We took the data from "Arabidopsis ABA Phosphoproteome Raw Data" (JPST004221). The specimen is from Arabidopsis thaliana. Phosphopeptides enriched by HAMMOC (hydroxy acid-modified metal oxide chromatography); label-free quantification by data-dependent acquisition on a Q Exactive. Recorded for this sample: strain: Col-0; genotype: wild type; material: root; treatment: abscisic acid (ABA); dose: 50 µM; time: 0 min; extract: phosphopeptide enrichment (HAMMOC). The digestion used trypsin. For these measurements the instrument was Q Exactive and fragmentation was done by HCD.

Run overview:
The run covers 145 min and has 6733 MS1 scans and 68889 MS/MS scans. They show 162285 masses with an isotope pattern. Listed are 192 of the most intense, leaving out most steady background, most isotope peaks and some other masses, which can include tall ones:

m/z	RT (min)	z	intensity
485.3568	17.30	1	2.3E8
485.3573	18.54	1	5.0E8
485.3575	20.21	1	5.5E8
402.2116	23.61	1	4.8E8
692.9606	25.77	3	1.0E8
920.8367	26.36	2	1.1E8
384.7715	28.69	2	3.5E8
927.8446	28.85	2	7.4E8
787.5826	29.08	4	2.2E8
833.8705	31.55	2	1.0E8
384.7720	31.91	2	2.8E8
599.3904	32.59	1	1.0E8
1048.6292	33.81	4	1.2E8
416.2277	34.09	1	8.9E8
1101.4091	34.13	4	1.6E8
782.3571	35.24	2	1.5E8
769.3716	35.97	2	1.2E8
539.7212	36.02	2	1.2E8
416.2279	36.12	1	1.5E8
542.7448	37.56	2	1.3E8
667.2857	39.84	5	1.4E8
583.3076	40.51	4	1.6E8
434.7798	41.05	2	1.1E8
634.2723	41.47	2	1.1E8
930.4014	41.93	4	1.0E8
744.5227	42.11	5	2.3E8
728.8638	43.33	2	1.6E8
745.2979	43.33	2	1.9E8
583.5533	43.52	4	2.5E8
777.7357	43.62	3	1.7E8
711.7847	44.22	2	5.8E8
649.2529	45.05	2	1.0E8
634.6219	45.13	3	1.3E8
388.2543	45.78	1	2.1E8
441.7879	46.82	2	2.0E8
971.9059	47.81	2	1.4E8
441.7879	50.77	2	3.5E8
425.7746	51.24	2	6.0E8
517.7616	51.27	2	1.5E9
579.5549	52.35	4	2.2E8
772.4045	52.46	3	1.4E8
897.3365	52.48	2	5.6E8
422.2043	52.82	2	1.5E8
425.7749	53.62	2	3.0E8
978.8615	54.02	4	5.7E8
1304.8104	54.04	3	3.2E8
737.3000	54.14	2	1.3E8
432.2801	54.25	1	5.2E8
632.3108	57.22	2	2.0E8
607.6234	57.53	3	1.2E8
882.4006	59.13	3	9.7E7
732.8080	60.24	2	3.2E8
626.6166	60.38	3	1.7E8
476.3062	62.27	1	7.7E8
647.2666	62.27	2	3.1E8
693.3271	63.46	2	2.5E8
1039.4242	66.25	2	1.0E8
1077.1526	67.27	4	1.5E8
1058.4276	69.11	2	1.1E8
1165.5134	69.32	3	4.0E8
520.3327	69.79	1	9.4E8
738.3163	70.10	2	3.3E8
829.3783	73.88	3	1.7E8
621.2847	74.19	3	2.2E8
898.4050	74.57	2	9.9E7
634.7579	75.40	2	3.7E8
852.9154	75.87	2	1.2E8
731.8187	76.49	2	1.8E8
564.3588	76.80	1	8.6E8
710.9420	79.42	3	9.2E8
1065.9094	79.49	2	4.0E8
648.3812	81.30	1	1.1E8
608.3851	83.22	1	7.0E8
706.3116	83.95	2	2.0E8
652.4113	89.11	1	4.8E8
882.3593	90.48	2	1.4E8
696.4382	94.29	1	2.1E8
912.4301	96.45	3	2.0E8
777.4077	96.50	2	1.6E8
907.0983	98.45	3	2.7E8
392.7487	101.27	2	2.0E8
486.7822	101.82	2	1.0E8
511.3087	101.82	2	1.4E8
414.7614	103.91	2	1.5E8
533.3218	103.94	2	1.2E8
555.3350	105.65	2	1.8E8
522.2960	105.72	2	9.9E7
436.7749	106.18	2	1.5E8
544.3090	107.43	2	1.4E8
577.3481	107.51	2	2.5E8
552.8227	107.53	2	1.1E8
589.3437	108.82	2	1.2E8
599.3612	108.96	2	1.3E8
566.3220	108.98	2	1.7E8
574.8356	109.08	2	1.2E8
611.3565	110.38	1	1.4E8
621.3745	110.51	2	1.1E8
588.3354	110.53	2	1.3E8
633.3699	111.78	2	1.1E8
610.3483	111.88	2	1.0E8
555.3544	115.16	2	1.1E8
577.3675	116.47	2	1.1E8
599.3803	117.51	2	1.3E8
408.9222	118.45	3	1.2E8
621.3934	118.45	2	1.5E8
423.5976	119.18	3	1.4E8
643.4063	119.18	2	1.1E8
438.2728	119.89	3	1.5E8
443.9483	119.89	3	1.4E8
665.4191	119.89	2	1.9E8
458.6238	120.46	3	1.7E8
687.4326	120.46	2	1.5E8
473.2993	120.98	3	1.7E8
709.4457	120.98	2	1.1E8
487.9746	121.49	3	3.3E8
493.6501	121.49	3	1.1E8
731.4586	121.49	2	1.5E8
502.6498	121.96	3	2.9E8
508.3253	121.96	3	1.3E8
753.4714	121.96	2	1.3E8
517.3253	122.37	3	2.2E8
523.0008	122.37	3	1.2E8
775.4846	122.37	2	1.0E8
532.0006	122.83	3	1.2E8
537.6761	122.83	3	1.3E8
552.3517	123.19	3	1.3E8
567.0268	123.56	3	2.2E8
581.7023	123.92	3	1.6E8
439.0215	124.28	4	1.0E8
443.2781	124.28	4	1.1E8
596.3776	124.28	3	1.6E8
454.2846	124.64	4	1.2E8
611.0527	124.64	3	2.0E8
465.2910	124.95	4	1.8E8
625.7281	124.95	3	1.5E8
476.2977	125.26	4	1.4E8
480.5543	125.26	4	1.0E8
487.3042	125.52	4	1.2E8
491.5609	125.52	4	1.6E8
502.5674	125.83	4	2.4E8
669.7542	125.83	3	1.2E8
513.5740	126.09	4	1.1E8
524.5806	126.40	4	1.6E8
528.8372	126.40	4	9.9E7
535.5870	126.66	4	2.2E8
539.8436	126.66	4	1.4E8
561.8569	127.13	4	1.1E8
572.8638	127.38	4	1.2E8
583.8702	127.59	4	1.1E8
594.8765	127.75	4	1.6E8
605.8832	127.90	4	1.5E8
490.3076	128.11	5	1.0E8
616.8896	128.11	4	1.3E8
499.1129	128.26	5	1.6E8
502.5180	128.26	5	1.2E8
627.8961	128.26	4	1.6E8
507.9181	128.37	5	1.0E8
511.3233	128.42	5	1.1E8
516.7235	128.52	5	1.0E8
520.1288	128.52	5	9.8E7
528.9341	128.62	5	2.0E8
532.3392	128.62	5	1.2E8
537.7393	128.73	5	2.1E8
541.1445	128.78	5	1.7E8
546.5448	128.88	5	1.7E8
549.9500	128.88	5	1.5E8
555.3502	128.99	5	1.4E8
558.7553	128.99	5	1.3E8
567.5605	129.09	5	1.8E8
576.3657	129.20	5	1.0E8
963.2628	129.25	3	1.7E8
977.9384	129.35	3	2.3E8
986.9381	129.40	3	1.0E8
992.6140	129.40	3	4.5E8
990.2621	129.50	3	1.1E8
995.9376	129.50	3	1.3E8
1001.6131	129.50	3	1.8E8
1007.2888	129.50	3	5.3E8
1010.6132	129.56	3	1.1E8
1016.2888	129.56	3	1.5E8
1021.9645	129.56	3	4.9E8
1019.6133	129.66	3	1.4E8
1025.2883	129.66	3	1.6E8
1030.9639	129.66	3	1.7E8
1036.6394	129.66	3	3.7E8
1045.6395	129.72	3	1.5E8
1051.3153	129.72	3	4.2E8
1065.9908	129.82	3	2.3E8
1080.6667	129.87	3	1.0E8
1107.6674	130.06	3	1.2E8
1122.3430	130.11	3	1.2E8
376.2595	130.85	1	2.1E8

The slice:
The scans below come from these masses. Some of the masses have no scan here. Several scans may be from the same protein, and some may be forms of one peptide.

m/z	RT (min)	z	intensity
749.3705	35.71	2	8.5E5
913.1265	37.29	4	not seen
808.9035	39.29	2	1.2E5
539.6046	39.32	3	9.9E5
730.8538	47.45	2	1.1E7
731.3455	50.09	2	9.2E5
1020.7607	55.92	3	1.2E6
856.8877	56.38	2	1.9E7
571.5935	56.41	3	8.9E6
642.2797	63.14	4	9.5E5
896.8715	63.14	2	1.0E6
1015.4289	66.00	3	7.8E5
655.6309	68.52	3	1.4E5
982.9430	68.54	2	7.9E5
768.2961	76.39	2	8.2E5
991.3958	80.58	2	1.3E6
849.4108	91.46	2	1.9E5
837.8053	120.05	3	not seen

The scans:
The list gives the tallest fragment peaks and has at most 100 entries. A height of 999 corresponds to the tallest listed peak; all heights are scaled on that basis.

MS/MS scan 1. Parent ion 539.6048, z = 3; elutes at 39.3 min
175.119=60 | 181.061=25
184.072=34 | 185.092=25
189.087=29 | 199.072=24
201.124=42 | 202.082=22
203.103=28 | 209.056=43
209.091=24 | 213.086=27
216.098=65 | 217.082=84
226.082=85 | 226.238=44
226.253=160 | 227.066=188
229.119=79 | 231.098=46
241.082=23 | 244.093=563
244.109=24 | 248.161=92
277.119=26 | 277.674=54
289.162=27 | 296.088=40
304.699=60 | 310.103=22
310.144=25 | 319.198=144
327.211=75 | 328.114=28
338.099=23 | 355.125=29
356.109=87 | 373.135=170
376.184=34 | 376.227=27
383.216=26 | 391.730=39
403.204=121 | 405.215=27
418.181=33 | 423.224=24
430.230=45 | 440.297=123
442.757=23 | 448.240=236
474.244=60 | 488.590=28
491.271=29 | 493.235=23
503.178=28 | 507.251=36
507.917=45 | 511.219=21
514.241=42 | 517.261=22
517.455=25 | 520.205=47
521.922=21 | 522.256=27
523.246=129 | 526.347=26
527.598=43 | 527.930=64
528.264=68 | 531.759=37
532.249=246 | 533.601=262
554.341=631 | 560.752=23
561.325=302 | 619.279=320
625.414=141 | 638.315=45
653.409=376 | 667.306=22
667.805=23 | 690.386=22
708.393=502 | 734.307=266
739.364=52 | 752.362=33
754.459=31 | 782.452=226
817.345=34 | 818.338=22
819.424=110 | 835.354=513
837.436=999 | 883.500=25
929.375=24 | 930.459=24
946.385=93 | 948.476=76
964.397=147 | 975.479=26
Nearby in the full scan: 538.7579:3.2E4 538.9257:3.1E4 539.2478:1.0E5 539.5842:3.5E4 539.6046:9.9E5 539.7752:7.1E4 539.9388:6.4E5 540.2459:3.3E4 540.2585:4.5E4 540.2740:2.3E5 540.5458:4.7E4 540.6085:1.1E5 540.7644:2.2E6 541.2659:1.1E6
Peptide matches:
1) RLGLNVETDSENNR (firm)
Source protein: 3-phosphoshikimate 1-carboxyvinyltransferase, chloroplastic (At2g45300, P05466)
Fragment assignments:
| m/z | ion |
|---|---|
| 175.119 | y1 |
| 277.674 | b5++ |
| 289.162 | y2 |
| 310.144 | y5++ |
| 327.211 | b3 |
| 383.216 | b7-NH3++ |
| 391.730 | b7++ |
| 403.204 | y3 |
| 418.181 | y7++ |
| 440.297 | b4 |
| 514.241 | y4-H2O |
| 526.347 | a5 |
| 532.249 | y4 |
| 533.601 | precursor-H2O+++ |
| 554.341 | b5 |
| 619.279 | y5 |
| 625.414 | a6 |
| 653.409 | b6 |
| 734.307 | y6 |
| 754.459 | a7 |
| 782.452 | b7 |
| 817.345 | y7-H2O |
| 835.354 | y7 |
| 883.500 | b8 |
| 946.385 | y8-H2O |
| 964.397 | y8 |

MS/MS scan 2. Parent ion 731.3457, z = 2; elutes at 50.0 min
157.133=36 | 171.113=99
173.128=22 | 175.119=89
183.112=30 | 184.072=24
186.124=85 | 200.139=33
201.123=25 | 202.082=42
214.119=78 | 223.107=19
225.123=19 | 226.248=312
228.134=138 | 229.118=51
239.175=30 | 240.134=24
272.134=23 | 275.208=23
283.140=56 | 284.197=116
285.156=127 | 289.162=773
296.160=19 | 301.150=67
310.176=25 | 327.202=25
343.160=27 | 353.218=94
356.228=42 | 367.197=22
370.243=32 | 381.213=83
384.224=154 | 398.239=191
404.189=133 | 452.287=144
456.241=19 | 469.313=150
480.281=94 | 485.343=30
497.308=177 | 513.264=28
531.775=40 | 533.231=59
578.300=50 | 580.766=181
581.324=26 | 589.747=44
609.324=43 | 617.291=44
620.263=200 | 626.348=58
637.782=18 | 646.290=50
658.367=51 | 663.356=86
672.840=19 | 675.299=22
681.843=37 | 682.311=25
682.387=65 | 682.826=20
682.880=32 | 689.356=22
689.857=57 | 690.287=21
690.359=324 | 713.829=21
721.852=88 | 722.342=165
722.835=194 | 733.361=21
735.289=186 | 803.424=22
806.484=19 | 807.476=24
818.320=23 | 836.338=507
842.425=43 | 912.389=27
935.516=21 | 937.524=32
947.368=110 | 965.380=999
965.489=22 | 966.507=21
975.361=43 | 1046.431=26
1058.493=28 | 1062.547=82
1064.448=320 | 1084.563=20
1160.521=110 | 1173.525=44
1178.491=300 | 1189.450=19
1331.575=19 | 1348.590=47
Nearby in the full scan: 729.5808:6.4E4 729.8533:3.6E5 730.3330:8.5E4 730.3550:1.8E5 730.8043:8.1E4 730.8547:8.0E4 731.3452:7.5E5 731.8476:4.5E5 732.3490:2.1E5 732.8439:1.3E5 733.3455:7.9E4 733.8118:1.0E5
Peptide matches:
1) LGLNVETDSEN(+0.98)NR (firm)
Source protein: 3-phosphoshikimate 1-carboxyvinyltransferase, chloroplastic (At2g45300, P05466)
Fragment assignments:
| m/z | ion |
|---|---|
| 171.113 | b2 |
| 175.119 | y1 |
| 186.124 | internal-NV-CO |
| 200.139 | internal-LN-CO |
| 201.123 | internal-VE-CO |
| 214.119 | internal-NV |
| 228.134 | internal-LN |
| 229.118 | internal-VE |
| 272.134 | y2-NH3 |
| 284.197 | b3 |
| 285.156 | internal-GLN |
| 289.162 | y2 |
| 327.202 | internal-LNV |
| 343.160 | internal-NVE |
| 370.243 | a4 |
| 381.213 | b4-NH3 |
| 384.224 | internal-GLNV |
| 398.239 | b4 |
| 404.189 | y3 |
| 469.313 | a5 |
| 480.281 | b5-NH3 |
| 497.308 | b5 |
| 533.231 | y4 |
| 589.747 | y10++ |
| 609.324 | b6-NH3 |
| 620.263 | y5 |
| 626.348 | b6 |
| 637.782 | y11-NH3++ |
| 646.290 | y11++ |
| 722.342 | precursor-H2O++ |
| 722.835 | precursor-NH3++ |
| 735.289 | y6 |
| 818.320 | y7-H2O |
| 836.338 | y7 |
| 842.425 | b8 |
| 947.368 | y8-H2O |
| 965.380 | y8 |
| 1046.431 | y9-H2O |
| 1058.493 | b10 |
| 1064.448 | y9 |
| 1173.525 | b11 |
| 1178.491 | y10 |
| 1331.575 | y12-NH3 |
| 1348.590 | y12 |

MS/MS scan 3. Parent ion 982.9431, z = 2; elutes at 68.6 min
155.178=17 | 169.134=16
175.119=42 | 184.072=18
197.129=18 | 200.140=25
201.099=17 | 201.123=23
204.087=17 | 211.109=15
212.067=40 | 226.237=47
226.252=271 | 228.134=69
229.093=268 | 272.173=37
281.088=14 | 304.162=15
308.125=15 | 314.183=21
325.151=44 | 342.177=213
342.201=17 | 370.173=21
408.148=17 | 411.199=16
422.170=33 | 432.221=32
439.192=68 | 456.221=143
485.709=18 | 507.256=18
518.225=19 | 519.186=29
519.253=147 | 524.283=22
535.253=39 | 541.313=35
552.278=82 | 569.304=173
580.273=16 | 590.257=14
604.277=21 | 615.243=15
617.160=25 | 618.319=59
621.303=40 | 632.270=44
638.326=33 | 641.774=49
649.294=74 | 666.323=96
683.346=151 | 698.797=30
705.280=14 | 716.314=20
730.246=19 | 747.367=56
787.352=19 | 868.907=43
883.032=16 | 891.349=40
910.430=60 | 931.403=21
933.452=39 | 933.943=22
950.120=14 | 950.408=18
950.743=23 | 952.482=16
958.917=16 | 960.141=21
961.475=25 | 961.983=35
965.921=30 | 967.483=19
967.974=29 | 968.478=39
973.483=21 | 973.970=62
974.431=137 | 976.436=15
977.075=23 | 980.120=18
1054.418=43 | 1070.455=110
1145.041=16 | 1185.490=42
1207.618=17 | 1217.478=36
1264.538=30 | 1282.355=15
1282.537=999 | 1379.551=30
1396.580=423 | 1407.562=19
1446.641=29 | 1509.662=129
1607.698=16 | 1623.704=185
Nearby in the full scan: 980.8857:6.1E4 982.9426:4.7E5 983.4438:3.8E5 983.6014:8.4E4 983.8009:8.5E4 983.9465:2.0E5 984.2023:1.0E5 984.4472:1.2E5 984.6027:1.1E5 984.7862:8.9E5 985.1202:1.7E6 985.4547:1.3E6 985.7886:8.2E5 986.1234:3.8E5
Peptide matches:
1) NNLNLNPDC(+57.02)YEVSQER (firm)
Source protein: FAM63A-like protein (DUF544) (At4g11860, Q8LE63)
Fragment assignments:
| m/z | ion |
|---|---|
| 175.119 | y1 |
| 200.140 | internal-NL-CO |
| 201.099 | a2 |
| 212.067 | b2-NH3 |
| 228.134 | internal-NL |
| 229.093 | b2 |
| 304.162 | y2 |
| 314.183 | a3 |
| 325.151 | b3-NH3 |
| 342.177 | b3 |
| 432.221 | y3 |
| 439.192 | b4-NH3 |
| 456.221 | b4 |
| 519.253 | y4 |
| 541.313 | a5 |
| 552.278 | b5-NH3 |
| 569.304 | b5 |
| 618.319 | y5 |
| 641.774 | y10++ |
| 666.323 | b6-NH3 |
| 683.346 | b6 |
| 698.797 | y11++ |
| 747.367 | y6 |
| 868.907 | y14++ |
| 910.430 | y7 |
| 974.431 | precursor-NH3++ |
| 1070.455 | y8 |
| 1185.490 | y9 |
| 1264.538 | y10-H2O |
| 1282.537 | y10 |
| 1379.551 | y11-NH3 |
| 1396.580 | y11 |
| 1446.641 | b12 |
| 1509.662 | y12 |
| 1623.704 | y13 |

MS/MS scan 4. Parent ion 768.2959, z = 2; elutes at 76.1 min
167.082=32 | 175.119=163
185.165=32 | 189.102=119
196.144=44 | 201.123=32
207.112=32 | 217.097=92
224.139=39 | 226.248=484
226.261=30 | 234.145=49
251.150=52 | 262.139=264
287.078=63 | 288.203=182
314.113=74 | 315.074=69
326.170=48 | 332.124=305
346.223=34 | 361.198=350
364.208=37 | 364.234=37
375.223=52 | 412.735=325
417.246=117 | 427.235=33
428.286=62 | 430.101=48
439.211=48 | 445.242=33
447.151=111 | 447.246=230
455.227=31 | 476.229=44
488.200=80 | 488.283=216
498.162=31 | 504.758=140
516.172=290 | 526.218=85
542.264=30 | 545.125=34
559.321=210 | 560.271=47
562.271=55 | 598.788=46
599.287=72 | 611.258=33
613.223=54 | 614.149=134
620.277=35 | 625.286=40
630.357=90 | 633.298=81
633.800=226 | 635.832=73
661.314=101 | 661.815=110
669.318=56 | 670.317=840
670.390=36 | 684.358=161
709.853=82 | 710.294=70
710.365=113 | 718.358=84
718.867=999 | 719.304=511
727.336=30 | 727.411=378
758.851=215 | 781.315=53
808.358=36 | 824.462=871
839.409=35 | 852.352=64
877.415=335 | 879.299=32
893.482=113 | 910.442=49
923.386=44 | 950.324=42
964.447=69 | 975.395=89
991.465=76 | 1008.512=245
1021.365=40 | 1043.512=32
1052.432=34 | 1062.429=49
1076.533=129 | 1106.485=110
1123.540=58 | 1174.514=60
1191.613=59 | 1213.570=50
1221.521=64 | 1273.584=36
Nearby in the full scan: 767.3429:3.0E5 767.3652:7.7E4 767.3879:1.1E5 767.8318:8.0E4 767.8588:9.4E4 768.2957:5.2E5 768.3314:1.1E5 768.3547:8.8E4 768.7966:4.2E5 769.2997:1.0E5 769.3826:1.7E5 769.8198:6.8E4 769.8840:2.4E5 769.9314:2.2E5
Peptide matches:
1) S(+79.97)FDDS(+79.97)PPAAAELR (firm)
Source protein: FAM63A-like protein (DUF544) (At4g11860, Q8LE63)
Fragment assignments:
| m/z | ion |
|---|---|
| 175.119 | y1 |
| 217.097 | b2-H3PO4 |
| 287.078 | a2 |
| 288.203 | y2 |
| 315.074 | b2 |
| 332.124 | b3-H3PO4 |
| 364.208 | y7++ |
| 412.735 | y8++ |
| 417.246 | y3 |
| 430.101 | b3 |
| 447.151 | b4-H3PO4 |
| 447.246 | y9-H3PO4++ |
| 488.283 | y4 |
| 504.758 | y10-H3PO4++ |
| 545.125 | b4 |
| 559.321 | y5 |
| 562.271 | y11-H3PO4++ |
| 611.258 | y11++ |
| 614.149 | b5-H3PO4 |
| 630.357 | y6 |
| 719.304 | precursor-H3PO4++ |
| 727.411 | y7 |
| 824.462 | y8 |
| 879.299 | b8-H3PO4 |
| 893.482 | y9-H3PO4 |
| 950.324 | b9-H3PO4 |
| 991.465 | y9 |
| 1008.512 | y10-H3PO4 |
| 1021.365 | b10-H3PO4 |
| 1106.485 | y10 |
| 1123.540 | y11-H3PO4 |
| 1221.521 | y11 |

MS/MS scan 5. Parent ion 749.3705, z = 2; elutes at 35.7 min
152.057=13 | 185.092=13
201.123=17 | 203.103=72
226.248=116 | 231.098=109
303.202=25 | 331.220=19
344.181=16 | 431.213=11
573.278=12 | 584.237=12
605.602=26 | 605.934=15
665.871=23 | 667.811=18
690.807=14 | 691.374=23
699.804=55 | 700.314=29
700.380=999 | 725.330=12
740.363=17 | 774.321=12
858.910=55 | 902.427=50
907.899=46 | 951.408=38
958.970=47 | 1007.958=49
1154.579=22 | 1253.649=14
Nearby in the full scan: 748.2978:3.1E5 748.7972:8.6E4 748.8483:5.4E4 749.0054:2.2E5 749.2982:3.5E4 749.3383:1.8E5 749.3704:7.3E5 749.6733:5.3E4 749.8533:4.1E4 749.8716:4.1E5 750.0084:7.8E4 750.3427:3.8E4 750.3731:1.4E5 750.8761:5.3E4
Peptide matches:
1) S(+79.97)RVETPTGSTVGVK (tentative)
2) SRVET(+79.97)PTGSTVGVK (speculative)
3) SRVETPTGS(+79.97)TVGVK (speculative)
Positional isomers that this scan does not fully resolve.
Source protein: At3g11590/F24K9_26 (F24K9.26, Q9CAW9), if the peptide is right
Fragment assignments under the best match:
| m/z | ion |
|---|---|
| 201.123 | internal-TV |
| 203.103 | internal-ET-CO |
| 231.098 | internal-ET |
| 303.202 | y3 |
| 665.871 | y13++ |
| 667.811 | b13-NH3++ |
| 700.380 | precursor-H3PO4++ |
| 740.363 | precursor-H2O++ |
| 1154.579 | b12-H3PO4 |
| 1253.649 | b13-H3PO4 |

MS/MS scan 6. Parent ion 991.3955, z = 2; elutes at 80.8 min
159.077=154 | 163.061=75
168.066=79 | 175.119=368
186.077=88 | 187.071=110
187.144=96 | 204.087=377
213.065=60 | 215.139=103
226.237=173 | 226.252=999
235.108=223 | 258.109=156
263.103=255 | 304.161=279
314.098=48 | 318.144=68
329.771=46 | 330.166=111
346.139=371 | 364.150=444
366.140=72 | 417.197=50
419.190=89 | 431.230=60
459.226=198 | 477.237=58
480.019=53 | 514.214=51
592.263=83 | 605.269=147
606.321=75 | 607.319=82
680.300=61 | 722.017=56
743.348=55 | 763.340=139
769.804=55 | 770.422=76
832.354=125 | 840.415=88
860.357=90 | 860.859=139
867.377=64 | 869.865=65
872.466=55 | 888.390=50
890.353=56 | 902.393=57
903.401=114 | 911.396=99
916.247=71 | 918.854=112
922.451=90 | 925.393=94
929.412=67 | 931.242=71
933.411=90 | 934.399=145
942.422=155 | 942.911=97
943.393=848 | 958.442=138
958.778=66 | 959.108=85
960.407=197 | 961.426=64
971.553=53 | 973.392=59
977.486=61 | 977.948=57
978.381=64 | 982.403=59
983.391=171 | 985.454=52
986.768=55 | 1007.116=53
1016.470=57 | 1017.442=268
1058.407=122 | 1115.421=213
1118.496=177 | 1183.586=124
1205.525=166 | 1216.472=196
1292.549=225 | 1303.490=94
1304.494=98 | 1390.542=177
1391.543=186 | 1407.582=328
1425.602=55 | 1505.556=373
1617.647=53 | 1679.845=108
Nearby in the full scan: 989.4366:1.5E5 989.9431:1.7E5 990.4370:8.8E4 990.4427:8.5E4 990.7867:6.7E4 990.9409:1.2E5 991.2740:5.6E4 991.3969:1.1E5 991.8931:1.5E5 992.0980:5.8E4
Peptide matches:
1) DFTIDSSTGGAS(+79.97)GTWDER (firm)
Source protein: FAM63A-like protein (DUF544) (At4g11860, Q8LE63)
Fragment assignments:
| m/z | ion |
|---|---|
| 159.077 | internal-TG |
| 175.119 | y1 |
| 187.144 | internal-TI-CO |
| 215.139 | internal-TI |
| 235.108 | a2 |
| 263.103 | b2 |
| 304.161 | y2 |
| 330.166 | internal-TID |
| 346.139 | b3-H2O |
| 364.150 | b3 |
| 417.197 | internal-TIDS |
| 419.190 | y3 |
| 459.226 | b4-H2O |
| 477.237 | b4 |
| 592.263 | b5 |
| 605.269 | y4 |
| 763.340 | y6 |
| 832.354 | y7-H3PO4 |
| 860.357 | y16++ |
| 860.859 | y16++ isotope |
| 867.377 | b8 |
| 903.401 | y8-H3PO4 |
| 942.422 | precursor-H3PO4++ |
| 960.407 | y9-H3PO4 |
| 982.403 | precursor-H2O++ |
| 1017.442 | y10-H3PO4 |
| 1058.407 | y9 |
| 1115.421 | y10 |
| 1118.496 | y11-H3PO4 |
| 1205.525 | y12-H3PO4 |
| 1216.472 | y11 |
| 1292.549 | y13-H3PO4 |
| 1303.490 | y12 |
| 1304.494 | y12 isotope |
| 1390.542 | y13 |
| 1391.543 | y13 isotope |
| 1407.582 | y14-H3PO4 |
| 1505.556 | y14 |

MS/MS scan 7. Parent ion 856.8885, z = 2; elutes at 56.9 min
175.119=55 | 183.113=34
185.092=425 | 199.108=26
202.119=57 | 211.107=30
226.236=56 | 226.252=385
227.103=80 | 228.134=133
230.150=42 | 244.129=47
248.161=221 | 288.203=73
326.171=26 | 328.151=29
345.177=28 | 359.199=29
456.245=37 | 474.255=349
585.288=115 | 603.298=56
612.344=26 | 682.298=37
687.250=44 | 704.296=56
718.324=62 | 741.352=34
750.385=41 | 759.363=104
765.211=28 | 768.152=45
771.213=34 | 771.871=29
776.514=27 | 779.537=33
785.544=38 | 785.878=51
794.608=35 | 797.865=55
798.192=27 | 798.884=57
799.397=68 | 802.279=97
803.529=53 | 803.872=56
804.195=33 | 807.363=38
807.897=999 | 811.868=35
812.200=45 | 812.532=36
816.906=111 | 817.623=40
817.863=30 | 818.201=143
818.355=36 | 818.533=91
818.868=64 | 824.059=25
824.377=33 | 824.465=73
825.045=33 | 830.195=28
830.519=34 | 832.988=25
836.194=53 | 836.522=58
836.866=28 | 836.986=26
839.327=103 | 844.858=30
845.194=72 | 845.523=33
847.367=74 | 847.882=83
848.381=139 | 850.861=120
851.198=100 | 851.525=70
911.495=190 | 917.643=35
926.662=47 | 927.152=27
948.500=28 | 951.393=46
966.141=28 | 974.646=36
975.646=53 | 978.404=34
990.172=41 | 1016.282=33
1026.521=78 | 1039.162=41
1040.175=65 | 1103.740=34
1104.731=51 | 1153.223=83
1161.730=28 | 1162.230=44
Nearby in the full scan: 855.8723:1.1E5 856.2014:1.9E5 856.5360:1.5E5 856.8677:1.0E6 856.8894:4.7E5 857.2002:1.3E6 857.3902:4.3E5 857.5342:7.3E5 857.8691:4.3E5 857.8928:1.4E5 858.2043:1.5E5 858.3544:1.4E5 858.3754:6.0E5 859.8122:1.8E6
Peptide matches:
1) T(+79.97)RSFDDSPPAAAELR (tentative)
2) TRS(+79.97)FDDSPPAAAELR (tentative)
Positional isomers that this scan does not fully resolve.
Source protein: FAM63A-like protein (DUF544) (At4g11860, Q8LE63)
Fragment assignments under the best match:
| m/z | ion |
|---|---|
| 175.119 | y1 |
| 288.203 | y2 |
| 612.344 | y6-H2O |
| 687.250 | b5 |
| 704.296 | b6-H3PO4 |
| 802.279 | b6 |
| 807.897 | precursor-H3PO4++ |
| 824.465 | y8 |
| 847.882 | precursor-H2O++ |
| 848.381 | precursor-H2O++ isotope |
| 911.495 | y9 |
| 1026.521 | y10 |

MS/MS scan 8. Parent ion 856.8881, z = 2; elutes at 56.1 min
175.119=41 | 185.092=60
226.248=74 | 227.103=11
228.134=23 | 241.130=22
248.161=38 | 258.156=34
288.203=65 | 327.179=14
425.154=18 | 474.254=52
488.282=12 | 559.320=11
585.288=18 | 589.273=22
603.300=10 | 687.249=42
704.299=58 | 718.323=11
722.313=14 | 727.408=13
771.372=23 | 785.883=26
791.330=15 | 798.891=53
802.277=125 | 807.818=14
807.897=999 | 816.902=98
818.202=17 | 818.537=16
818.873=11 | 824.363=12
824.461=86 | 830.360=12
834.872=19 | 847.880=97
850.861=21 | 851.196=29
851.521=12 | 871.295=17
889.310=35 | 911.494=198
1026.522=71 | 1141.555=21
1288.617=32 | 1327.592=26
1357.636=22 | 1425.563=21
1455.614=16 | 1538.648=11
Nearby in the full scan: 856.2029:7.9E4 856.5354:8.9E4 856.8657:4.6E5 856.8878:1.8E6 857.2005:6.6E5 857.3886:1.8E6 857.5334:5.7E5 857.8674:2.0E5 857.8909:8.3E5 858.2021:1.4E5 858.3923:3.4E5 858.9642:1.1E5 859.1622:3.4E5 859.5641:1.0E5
Relative to scan 4, the neutral mass is about 177.18 Da heavier. Shared peaks include that scan's y1, y2, y4, y5, y7 and y8.
Peptide matches:
1) TRS(+79.97)FDDSPPAAAELR (firm)
Source protein: FAM63A-like protein (DUF544) (At4g11860, Q8LE63)
Fragment assignments:
| m/z | ion |
|---|---|
| 175.119 | y1 |
| 185.092 | internal-SP |
| 241.130 | b2-NH3 |
| 258.156 | b2 |
| 288.203 | y2 |
| 327.179 | b3-H3PO4 |
| 425.154 | b3 |
| 488.282 | y4 |
| 559.320 | y5 |
| 589.273 | b5-H3PO4 |
| 687.249 | b5 |
| 704.299 | b6-H3PO4 |
| 727.408 | y7 |
| 791.330 | b7-H3PO4 |
| 802.277 | b6 |
| 807.897 | precursor-H3PO4++ |
| 824.461 | y8 |
| 847.880 | precursor-H2O++ |
| 871.295 | b7-H2O |
| 889.310 | b7 |
| 911.494 | y9 |
| 1026.522 | y10 |
| 1141.555 | y11 |
| 1288.617 | y12 |
| 1327.592 | b13-H3PO4 |
| 1357.636 | y13-H3PO4 |
| 1425.563 | b13 |
| 1455.614 | y13 |
| 1538.648 | b14 |

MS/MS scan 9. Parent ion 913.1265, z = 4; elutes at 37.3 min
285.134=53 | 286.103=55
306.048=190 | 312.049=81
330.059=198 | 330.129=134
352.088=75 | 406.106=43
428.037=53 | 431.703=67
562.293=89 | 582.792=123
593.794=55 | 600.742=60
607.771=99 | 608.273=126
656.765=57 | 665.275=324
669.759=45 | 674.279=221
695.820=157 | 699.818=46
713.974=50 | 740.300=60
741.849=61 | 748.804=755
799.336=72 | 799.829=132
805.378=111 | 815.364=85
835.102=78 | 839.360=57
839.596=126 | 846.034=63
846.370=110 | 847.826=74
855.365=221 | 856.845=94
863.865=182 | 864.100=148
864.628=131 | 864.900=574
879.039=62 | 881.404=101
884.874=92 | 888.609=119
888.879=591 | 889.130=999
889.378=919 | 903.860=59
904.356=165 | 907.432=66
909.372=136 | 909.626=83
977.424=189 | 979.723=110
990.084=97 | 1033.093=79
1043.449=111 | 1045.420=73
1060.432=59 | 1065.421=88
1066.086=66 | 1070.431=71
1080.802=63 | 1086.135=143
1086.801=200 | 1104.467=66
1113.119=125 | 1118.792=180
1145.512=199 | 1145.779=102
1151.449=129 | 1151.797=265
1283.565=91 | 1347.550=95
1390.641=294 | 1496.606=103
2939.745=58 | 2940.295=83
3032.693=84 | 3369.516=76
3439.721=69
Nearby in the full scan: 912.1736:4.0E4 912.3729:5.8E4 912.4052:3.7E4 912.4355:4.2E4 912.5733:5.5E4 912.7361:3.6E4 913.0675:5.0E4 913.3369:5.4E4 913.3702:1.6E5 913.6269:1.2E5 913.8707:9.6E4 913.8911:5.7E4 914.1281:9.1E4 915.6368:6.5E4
Peptide matches: none found

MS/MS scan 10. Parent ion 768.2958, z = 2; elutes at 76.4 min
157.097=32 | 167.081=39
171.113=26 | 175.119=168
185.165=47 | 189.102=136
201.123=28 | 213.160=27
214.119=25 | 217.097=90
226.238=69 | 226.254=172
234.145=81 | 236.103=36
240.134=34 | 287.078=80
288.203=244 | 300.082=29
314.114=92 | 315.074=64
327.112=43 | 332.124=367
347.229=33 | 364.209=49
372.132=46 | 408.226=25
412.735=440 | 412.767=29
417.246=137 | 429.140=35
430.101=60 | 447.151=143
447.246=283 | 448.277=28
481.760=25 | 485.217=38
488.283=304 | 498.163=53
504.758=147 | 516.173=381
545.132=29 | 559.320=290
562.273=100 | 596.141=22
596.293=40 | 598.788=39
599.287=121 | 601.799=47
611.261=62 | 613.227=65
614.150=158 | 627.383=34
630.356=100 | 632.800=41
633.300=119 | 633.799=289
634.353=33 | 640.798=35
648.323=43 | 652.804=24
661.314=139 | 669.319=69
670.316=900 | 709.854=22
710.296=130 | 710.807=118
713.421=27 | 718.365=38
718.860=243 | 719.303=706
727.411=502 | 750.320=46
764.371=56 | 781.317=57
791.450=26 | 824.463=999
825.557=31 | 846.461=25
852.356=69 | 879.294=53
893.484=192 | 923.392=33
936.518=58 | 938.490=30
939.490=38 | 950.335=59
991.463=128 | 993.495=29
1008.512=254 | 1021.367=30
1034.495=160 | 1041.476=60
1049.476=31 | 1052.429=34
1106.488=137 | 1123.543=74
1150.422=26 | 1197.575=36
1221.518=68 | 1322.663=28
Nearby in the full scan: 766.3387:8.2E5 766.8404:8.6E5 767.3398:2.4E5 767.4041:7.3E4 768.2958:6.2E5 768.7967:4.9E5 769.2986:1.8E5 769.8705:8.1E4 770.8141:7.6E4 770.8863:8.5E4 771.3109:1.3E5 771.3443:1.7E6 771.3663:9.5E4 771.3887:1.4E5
The same precursor as scan 4 and at about the same time. The peaks in common include scan 4's y7, y7++, y8, y8++, y9, y10, y11 and y11++.
Peptide matches:
1) S(+79.97)FDDS(+79.97)PPAAAELR (firm)
Source protein: FAM63A-like protein (DUF544) (At4g11860, Q8LE63)
Fragment assignments:
| m/z | ion |
|---|---|
| 175.119 | y1 |
| 214.119 | internal-AAA |
| 217.097 | b2-H3PO4 |
| 240.134 | internal-PAA |
| 287.078 | a2 |
| 288.203 | y2 |
| 315.074 | b2 |
| 332.124 | b3-H3PO4 |
| 364.209 | y7++ |
| 408.226 | internal-PPAAA |
| 412.735 | y8++ |
| 417.246 | y3 |
| 430.101 | b3 |
| 447.151 | b4-H3PO4 |
| 447.246 | y9-H3PO4++ |
| 488.283 | y4 |
| 504.758 | y10-H3PO4++ |
| 545.132 | b4 |
| 559.320 | y5 |
| 562.273 | y11-H3PO4++ |
| 611.261 | y11++ |
| 614.150 | b5-H3PO4 |
| 630.356 | y6 |
| 719.303 | precursor-H3PO4++ |
| 727.411 | y7 |
| 824.463 | y8 |
| 879.294 | b8-H3PO4 |
| 893.484 | y9-H3PO4 |
| 950.335 | b9-H3PO4 |
| 991.463 | y9 |
| 1008.512 | y10-H3PO4 |
| 1021.367 | b10-H3PO4 |
| 1106.488 | y10 |
| 1123.543 | y11-H3PO4 |
| 1221.518 | y11 |

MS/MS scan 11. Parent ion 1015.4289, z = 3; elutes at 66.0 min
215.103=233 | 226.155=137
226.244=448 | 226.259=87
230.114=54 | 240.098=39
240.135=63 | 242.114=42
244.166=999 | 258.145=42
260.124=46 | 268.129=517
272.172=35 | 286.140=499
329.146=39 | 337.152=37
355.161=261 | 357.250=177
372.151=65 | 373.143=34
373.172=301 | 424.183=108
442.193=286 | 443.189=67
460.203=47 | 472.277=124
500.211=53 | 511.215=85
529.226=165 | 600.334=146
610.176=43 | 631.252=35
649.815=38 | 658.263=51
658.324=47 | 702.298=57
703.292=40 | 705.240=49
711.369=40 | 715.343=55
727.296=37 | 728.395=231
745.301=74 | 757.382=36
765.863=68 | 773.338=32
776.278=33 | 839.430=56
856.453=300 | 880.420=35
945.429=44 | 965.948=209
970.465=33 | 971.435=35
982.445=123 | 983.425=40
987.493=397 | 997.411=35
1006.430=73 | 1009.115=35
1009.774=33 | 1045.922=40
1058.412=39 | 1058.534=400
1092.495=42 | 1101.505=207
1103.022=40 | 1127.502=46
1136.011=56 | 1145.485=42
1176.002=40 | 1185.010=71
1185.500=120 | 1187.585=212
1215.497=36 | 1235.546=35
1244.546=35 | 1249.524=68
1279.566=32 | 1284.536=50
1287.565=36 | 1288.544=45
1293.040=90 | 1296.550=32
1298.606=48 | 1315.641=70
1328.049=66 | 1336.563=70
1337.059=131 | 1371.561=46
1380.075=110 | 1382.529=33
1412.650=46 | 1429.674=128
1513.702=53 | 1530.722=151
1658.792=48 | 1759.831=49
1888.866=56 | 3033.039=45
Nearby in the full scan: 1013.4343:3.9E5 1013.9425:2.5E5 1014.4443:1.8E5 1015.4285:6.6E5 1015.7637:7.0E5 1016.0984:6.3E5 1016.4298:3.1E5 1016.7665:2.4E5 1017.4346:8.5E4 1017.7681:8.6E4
Peptide matches:
1) (+42.01)-ATASSSES(+79.97)PSEETQTNQEAMQQQDLPK (good)
2) (+42.01)-ATASSSESPS(+79.97)EETQTNQEAMQQQDLPK (speculative)
Positional isomers that this scan does not fully resolve.
Source protein: FAM63A-like protein (DUF544) (At4g11860, Q8LE63)
Fragment assignments under the best match:
| m/z | ion |
|---|---|
| 215.103 | b2 |
| 226.155 | y2-H2O |
| 230.114 | internal-TQ |
| 242.114 | internal-TAS-H2O |
| 244.166 | y2 |
| 258.145 | a3 |
| 260.124 | internal-TAS |
| 268.129 | b3-H2O |
| 286.140 | b3 |
| 329.146 | internal-QEA |
| 355.161 | b4-H2O |
| 357.250 | y3 |
| 372.151 | internal-NQE |
| 373.172 | b4 |
| 442.193 | b5-H2O |
| 443.189 | internal-NQEA |
| 460.203 | b5 |
| 472.277 | y4 |
| 500.211 | internal-QQQD |
| 529.226 | b6-H2O |
| 600.334 | y5 |
| 658.263 | b7-H2O |
| 658.324 | y11++ |
| 711.369 | y6-NH3 |
| 715.343 | y12++ |
| 728.395 | y6 |
| 745.301 | b8-H3PO4 |
| 765.863 | y13++ |
| 839.430 | y7-NH3 |
| 856.453 | y7 |
| 880.420 | y15++ |
| 970.465 | y8-NH3 |
| 987.493 | y8 |
| 1058.534 | y9 |
| 1092.495 | y19-H2O++ |
| 1101.505 | y19++ |
| 1136.011 | y20-H3PO4++ |
| 1176.002 | y20-H2O++ |
| 1185.010 | y20++ |
| 1187.585 | y10 |
| 1249.524 | y21++ |
| 1284.536 | y22-NH3++ |
| 1287.565 | y23-H3PO4++ |
| 1293.040 | y22++ |
| 1298.606 | y11-NH3 |
| 1315.641 | y11 |
| 1328.049 | y23-NH3++ |
| 1336.563 | y23++ |
| 1337.059 | y23++ isotope |
| 1371.561 | y24-NH3++ |
| 1380.075 | y24++ |
| 1412.650 | y12-NH3 |
| 1429.674 | y12 |
| 1513.702 | y13-NH3 |
| 1530.722 | y13 |
| 1658.792 | y14 |
| 1759.831 | y15 |
| 1888.866 | y16 |

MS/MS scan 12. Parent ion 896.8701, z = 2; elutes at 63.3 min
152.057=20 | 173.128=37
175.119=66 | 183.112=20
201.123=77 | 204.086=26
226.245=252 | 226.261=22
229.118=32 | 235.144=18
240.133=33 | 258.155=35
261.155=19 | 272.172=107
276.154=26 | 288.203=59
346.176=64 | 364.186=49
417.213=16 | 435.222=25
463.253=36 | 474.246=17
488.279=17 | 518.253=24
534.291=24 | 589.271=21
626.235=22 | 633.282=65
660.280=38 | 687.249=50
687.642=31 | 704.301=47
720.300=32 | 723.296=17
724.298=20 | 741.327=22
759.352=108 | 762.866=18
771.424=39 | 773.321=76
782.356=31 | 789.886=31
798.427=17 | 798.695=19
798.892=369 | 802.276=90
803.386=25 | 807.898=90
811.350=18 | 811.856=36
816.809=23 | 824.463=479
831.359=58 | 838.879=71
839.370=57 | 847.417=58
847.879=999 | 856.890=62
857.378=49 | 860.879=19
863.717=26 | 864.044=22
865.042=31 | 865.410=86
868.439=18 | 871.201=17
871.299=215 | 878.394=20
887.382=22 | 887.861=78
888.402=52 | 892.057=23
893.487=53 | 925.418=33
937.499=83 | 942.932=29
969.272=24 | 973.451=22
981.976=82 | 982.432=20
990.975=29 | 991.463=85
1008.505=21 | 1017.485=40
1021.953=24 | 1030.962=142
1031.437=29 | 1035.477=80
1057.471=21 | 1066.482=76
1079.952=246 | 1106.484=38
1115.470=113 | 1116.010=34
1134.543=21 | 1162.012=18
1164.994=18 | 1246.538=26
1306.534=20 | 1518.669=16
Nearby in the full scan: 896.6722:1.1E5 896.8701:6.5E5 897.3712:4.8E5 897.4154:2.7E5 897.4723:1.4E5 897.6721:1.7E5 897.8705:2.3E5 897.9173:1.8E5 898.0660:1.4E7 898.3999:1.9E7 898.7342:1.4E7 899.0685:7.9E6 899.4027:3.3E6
Compared with scan 8, this peptide measures about 79.96 Da heavier. The peaks in common include scan 8's b2, b5, b6, y1, y2, y4 and y8. Shifted by that mass: that scan's b7 to 969.272, y9 to 991.463, y10 to 1106.484.
Peptide matches:
1) TRS(+79.97)FDDS(+79.97)PPAAAELR (good)
2) T(+79.97)RSFDDS(+79.97)PPAAAELR (speculative)
Positional isomers that this scan does not fully resolve.
Source protein: FAM63A-like protein (DUF544) (At4g11860, Q8LE63)
Fragment assignments under the best match:
| m/z | ion |
|---|---|
| 175.119 | y1 |
| 240.133 | internal-PAA |
| 258.155 | b2 |
| 288.203 | y2 |
| 474.246 | b4-H3PO4 |
| 488.279 | y4 |
| 589.271 | b5-H3PO4 |
| 687.249 | b5 |
| 704.301 | b6-H3PO4 |
| 802.276 | b6 |
| 824.463 | y8 |
| 847.879 | precursor-H3PO4++ |
| 871.299 | b7-H3PO4 |
| 887.861 | precursor-H2O++ |
| 893.487 | y9-H3PO4 |
| 969.272 | b7 |
| 973.451 | y9-H2O |
| 991.463 | y9 |
| 1008.505 | y10-H3PO4 |
| 1106.484 | y10 |

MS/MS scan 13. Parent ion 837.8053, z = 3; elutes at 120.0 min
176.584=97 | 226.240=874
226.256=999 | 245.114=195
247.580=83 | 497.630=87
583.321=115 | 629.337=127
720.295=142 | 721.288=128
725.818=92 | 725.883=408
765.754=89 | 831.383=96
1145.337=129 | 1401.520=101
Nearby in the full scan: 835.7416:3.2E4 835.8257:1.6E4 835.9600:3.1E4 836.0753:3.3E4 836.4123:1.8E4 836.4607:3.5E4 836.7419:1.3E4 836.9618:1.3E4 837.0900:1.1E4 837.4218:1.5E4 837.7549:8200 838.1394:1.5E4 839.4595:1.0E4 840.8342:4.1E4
Peptide matches: no peptide assigned

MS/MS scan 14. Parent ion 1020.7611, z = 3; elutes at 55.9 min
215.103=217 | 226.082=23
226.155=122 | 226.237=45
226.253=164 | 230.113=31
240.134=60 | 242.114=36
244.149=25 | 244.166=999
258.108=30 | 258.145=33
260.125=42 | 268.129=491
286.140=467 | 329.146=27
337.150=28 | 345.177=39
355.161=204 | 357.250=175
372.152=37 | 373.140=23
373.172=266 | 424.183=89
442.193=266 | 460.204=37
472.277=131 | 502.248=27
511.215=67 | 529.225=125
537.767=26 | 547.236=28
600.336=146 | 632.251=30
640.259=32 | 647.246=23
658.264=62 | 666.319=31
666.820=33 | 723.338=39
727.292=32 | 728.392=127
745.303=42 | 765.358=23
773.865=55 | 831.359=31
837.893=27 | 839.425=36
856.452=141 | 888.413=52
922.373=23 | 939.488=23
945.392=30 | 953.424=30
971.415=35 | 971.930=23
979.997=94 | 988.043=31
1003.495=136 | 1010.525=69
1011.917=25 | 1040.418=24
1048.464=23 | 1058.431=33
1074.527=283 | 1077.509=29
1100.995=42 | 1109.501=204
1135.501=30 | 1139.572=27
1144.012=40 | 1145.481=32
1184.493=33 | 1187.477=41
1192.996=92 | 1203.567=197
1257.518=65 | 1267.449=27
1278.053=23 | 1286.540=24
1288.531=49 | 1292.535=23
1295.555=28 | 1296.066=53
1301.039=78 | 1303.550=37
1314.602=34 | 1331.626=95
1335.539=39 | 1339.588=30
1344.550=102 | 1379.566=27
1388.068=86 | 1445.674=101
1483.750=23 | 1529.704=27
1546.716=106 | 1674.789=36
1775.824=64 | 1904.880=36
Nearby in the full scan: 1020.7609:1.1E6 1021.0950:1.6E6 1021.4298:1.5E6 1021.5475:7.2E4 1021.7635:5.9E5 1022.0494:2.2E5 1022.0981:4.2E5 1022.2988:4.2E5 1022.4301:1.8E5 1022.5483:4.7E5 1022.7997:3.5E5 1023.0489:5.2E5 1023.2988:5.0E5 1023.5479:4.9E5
Against scan 11, this peptide measures about 16.00 Da heavier. Recurring here: that scan's b4, b5, y2, y3, y4, y5, y6 and y7. Moved by the same mass, divided by the ion's charge: scan 11's y8 to 1003.495, y9 to 1074.527, y10 to 1203.567, y11 to 1331.626, y11++ to 666.319.
Peptide matches:
1) (+42.01)-ATASSSES(+79.97)PSEETQTNQEAM(+15.99)QQQDLPK (firm)
Source protein: FAM63A-like protein (DUF544) (At4g11860, Q8LE63)
Fragment assignments:
| m/z | ion |
|---|---|
| 215.103 | b2 |
| 226.155 | y2-H2O |
| 230.113 | internal-TQ |
| 242.114 | internal-TAS-H2O |
| 244.166 | y2 |
| 258.108 | internal-QE |
| 258.145 | a3 |
| 260.125 | internal-TAS |
| 268.129 | b3-H2O |
| 286.140 | b3 |
| 329.146 | internal-QEA |
| 345.177 | a4 |
| 355.161 | b4-H2O |
| 357.250 | y3 |
| 372.152 | internal-NQE |
| 373.172 | b4 |
| 442.193 | b5-H2O |
| 460.204 | b5 |
| 472.277 | y4 |
| 502.248 | y8++ |
| 529.225 | b6-H2O |
| 537.767 | y9++ |
| 547.236 | b6 |
| 600.336 | y5 |
| 658.264 | b7-H2O |
| 666.319 | y11++ |
| 666.820 | y11++ isotope |
| 723.338 | y12++ |
| 728.392 | y6 |
| 745.303 | b8-H3PO4 |
| 773.865 | y13++ |
| 837.893 | y14++ |
| 839.425 | y7-NH3 |
| 856.452 | y7 |
| 888.413 | y15++ |
| 939.488 | y8-CH4SO |
| 1003.495 | y8 |
| 1010.525 | y9-CH4SO |
| 1058.431 | b11-H3PO4 |
| 1074.527 | y9 |
| 1077.509 | y19-CH4SO++ |
| 1100.995 | y19-NH3++ |
| 1109.501 | y19++ |
| 1139.572 | y10-CH4SO |
| 1144.012 | y20-H3PO4++ |
| 1184.493 | y20-NH3++ |
| 1187.477 | b12-H3PO4 |
| 1192.996 | y20++ |
| 1203.567 | y10 |
| 1257.518 | y21++ |
| 1292.535 | y22-NH3++ |
| 1295.555 | y23-H3PO4++ |
| 1296.066 | y23-H3PO4++ isotope |
| 1301.039 | y22++ |
| 1314.602 | y11-NH3 |
| 1331.626 | y11 |
| 1335.539 | y23-H2O++ |
| 1344.550 | y23++ |
| 1379.566 | y24-NH3++ |
| 1388.068 | y24++ |
| 1445.674 | y12 |
| 1529.704 | y13-NH3 |
| 1546.716 | y13 |
| 1674.789 | y14 |
| 1775.824 | y15 |
| 1904.880 | y16 |

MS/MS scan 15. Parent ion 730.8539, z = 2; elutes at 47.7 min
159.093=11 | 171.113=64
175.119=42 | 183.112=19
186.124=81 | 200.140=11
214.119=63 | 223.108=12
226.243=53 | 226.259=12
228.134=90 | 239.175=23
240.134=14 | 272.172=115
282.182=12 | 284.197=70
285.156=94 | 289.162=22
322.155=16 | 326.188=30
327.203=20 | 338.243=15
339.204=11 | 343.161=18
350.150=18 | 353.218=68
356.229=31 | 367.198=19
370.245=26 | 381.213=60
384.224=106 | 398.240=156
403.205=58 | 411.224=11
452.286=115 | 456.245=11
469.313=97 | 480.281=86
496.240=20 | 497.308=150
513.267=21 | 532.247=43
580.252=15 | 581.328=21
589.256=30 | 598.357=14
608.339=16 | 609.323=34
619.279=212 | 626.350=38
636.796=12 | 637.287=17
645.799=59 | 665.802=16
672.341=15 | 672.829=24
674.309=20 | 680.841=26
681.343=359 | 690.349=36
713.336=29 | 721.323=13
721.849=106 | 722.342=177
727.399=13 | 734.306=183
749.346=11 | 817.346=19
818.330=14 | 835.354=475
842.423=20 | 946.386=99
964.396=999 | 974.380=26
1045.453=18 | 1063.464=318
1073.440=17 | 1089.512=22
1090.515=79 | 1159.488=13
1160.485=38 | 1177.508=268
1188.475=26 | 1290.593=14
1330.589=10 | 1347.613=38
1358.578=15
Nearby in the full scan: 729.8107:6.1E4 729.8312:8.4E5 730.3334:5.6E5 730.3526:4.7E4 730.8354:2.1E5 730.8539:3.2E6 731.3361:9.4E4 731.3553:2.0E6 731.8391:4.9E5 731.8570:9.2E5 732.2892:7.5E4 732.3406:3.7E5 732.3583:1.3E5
Compared with scan 2, this peptide measures about 0.98 Da lighter. Shared peaks include scan 2's b2, b3, b4, b5, b6, b8, y1 and y2. Shifted by that mass: scan 2's y3 to 403.205, y4 to 532.247, y5 to 619.279, y6 to 734.306, y7 to 835.354.
Peptide matches:
1) LGLNVETDSENNR (firm)
Source protein: 3-phosphoshikimate 1-carboxyvinyltransferase, chloroplastic (At2g45300, P05466)
Fragment assignments:
| m/z | ion |
|---|---|
| 171.113 | b2 |
| 175.119 | y1 |
| 186.124 | internal-NV-CO |
| 200.140 | internal-LN-CO |
| 214.119 | internal-NV |
| 228.134 | internal-LN |
| 284.197 | b3 |
| 285.156 | internal-GLN |
| 289.162 | y2 |
| 327.203 | internal-LNV |
| 343.161 | internal-NVE |
| 370.245 | a4 |
| 381.213 | b4-NH3 |
| 384.224 | internal-GLNV |
| 398.240 | b4 |
| 403.205 | y3 |
| 456.245 | internal-LNVE |
| 469.313 | a5 |
| 480.281 | b5-NH3 |
| 497.308 | b5 |
| 532.247 | y4 |
| 580.252 | y10-H2O++ |
| 589.256 | y10++ |
| 598.357 | a6 |
| 608.339 | b6-H2O |
| 609.323 | b6-NH3 |
| 619.279 | y5 |
| 626.350 | b6 |
| 636.796 | y11-H2O++ |
| 637.287 | y11-NH3++ |
| 645.799 | y11++ |
| 665.802 | y12-NH3++ |
| 674.309 | y12++ |
| 721.849 | precursor-H2O++ |
| 722.342 | precursor-NH3++ |
| 727.399 | b7 |
| 734.306 | y6 |
| 817.346 | y7-H2O |
| 818.330 | y7-NH3 |
| 835.354 | y7 |
| 842.423 | b8 |
| 946.386 | y8-H2O |
| 964.396 | y8 |
| 1045.453 | y9-H2O |
| 1063.464 | y9 |
| 1159.488 | y10-H2O |
| 1160.485 | y10-NH3 |
| 1177.508 | y10 |
| 1290.593 | y11 |
| 1330.589 | y12-NH3 |
| 1347.613 | y12 |

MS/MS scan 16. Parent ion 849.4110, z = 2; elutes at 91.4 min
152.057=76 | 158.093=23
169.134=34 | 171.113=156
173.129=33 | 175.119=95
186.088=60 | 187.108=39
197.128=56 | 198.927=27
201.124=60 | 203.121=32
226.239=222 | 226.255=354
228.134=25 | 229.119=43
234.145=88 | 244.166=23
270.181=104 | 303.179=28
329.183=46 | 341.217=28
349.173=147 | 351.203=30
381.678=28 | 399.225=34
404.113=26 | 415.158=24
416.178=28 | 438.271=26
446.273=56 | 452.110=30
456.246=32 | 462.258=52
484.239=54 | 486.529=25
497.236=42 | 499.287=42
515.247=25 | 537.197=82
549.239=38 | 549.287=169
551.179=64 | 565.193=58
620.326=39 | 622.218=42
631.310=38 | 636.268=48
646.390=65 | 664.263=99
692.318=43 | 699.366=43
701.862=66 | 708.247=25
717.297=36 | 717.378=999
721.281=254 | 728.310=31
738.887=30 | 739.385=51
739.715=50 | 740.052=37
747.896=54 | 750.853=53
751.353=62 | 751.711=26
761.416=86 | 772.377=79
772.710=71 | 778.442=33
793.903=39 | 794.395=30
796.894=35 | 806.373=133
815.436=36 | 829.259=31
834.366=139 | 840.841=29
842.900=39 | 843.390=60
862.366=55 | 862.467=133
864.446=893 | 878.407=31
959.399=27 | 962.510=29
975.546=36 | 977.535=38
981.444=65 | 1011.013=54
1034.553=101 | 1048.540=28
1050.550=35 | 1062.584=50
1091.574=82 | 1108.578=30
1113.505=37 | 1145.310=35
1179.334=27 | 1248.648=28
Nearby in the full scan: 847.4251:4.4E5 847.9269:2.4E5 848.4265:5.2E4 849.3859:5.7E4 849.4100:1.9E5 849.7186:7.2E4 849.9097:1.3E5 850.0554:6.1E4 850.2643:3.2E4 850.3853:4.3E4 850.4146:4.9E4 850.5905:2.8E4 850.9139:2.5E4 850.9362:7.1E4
Peptide matches:
1) AVVEGC(+47.98)GGIFPASIDSK (good)
Source protein: 3-phosphoshikimate 1-carboxyvinyltransferase, chloroplastic (At2g45300, P05466)
Fragment assignments:
| m/z | ion |
|---|---|
| 171.113 | b2 |
| 173.129 | internal-SI-CO |
| 201.124 | internal-SI |
| 228.134 | internal-GGI |
| 229.119 | internal-VE |
| 234.145 | y2 |
| 270.181 | b3 |
| 349.173 | y3 |
| 399.225 | b4 |
| 456.246 | b5 |
| 462.258 | y4 |
| 484.239 | internal-PASID |
| 549.287 | y5 |
| 620.326 | y6 |
| 636.268 | a7 |
| 664.263 | b7 |
| 699.366 | y7-H2O |
| 717.378 | y7 |
| 721.281 | b8 |
| 806.373 | a9 |
| 834.366 | b9 |
| 864.446 | y8 |
| 977.535 | y9 |
| 981.444 | b10 |
| 1034.553 | y10 |
| 1091.574 | y11 |

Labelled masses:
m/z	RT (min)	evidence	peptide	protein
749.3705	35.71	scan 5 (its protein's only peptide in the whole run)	S(+79.97)RVETPTGSTVGVK (uncertain)	F24K9.26, if the peptide is right (rests on one peptide)
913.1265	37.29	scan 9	unknown	-
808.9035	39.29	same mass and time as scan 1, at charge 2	RLGLNVETDSENNR	At2g45300
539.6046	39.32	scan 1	RLGLNVETDSENNR	At2g45300
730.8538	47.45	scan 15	LGLNVETDSENNR	At2g45300
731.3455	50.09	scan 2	LGLNVETDSEN(+0.98)NR	At2g45300
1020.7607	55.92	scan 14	(+42.01)-ATASSSES(+79.97)PSEETQTNQEAM(+15.99)QQQDLPK	FAM63A-like protein (DUF544) (Q8LE63)
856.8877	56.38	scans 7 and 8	TRS(+79.97)FDDSPPAAAELR	FAM63A-like protein (DUF544) (Q8LE63)
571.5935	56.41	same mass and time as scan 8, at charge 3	TRS(+79.97)FDDSPPAAAELR	FAM63A-like protein (DUF544) (Q8LE63)
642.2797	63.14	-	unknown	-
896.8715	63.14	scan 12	TRS(+79.97)FDDS(+79.97)PPAAAELR (site uncertain)	FAM63A-like protein (DUF544) (Q8LE63)
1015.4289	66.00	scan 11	(+42.01)-ATASSSES(+79.97)PSEETQTNQEAMQQQDLPK (site uncertain)	FAM63A-like protein (DUF544) (Q8LE63)
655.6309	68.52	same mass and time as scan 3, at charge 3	NNLNLNPDC(+57.02)YEVSQER	FAM63A-like protein (DUF544) (Q8LE63)
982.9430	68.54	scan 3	NNLNLNPDC(+57.02)YEVSQER	FAM63A-like protein (DUF544) (Q8LE63)
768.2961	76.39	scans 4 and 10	S(+79.97)FDDS(+79.97)PPAAAELR	FAM63A-like protein (DUF544) (Q8LE63)
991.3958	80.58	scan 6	DFTIDSSTGGAS(+79.97)GTWDER	FAM63A-like protein (DUF544) (Q8LE63)
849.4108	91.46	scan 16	AVVEGC(+47.98)GGIFPASIDSK	At2g45300
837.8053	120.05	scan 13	unknown	-

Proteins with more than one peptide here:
- Scans 1, 2, 15 and 16: 3 peptides of 3-phosphoshikimate 1-carboxyvinyltransferase, chloroplastic (At2g45300, P05466). These scans cover residues 136-166 of its 520 residues.
- Scans 3, 4, 6, 7, 8, 10, 11, 12 and 14: 5 peptides of FAM63A-like protein (DUF544) (At4g11860, Q8LE63). These scans cover residues 2-28, 74-89, 232-246 and 570-587 of its 682 residues.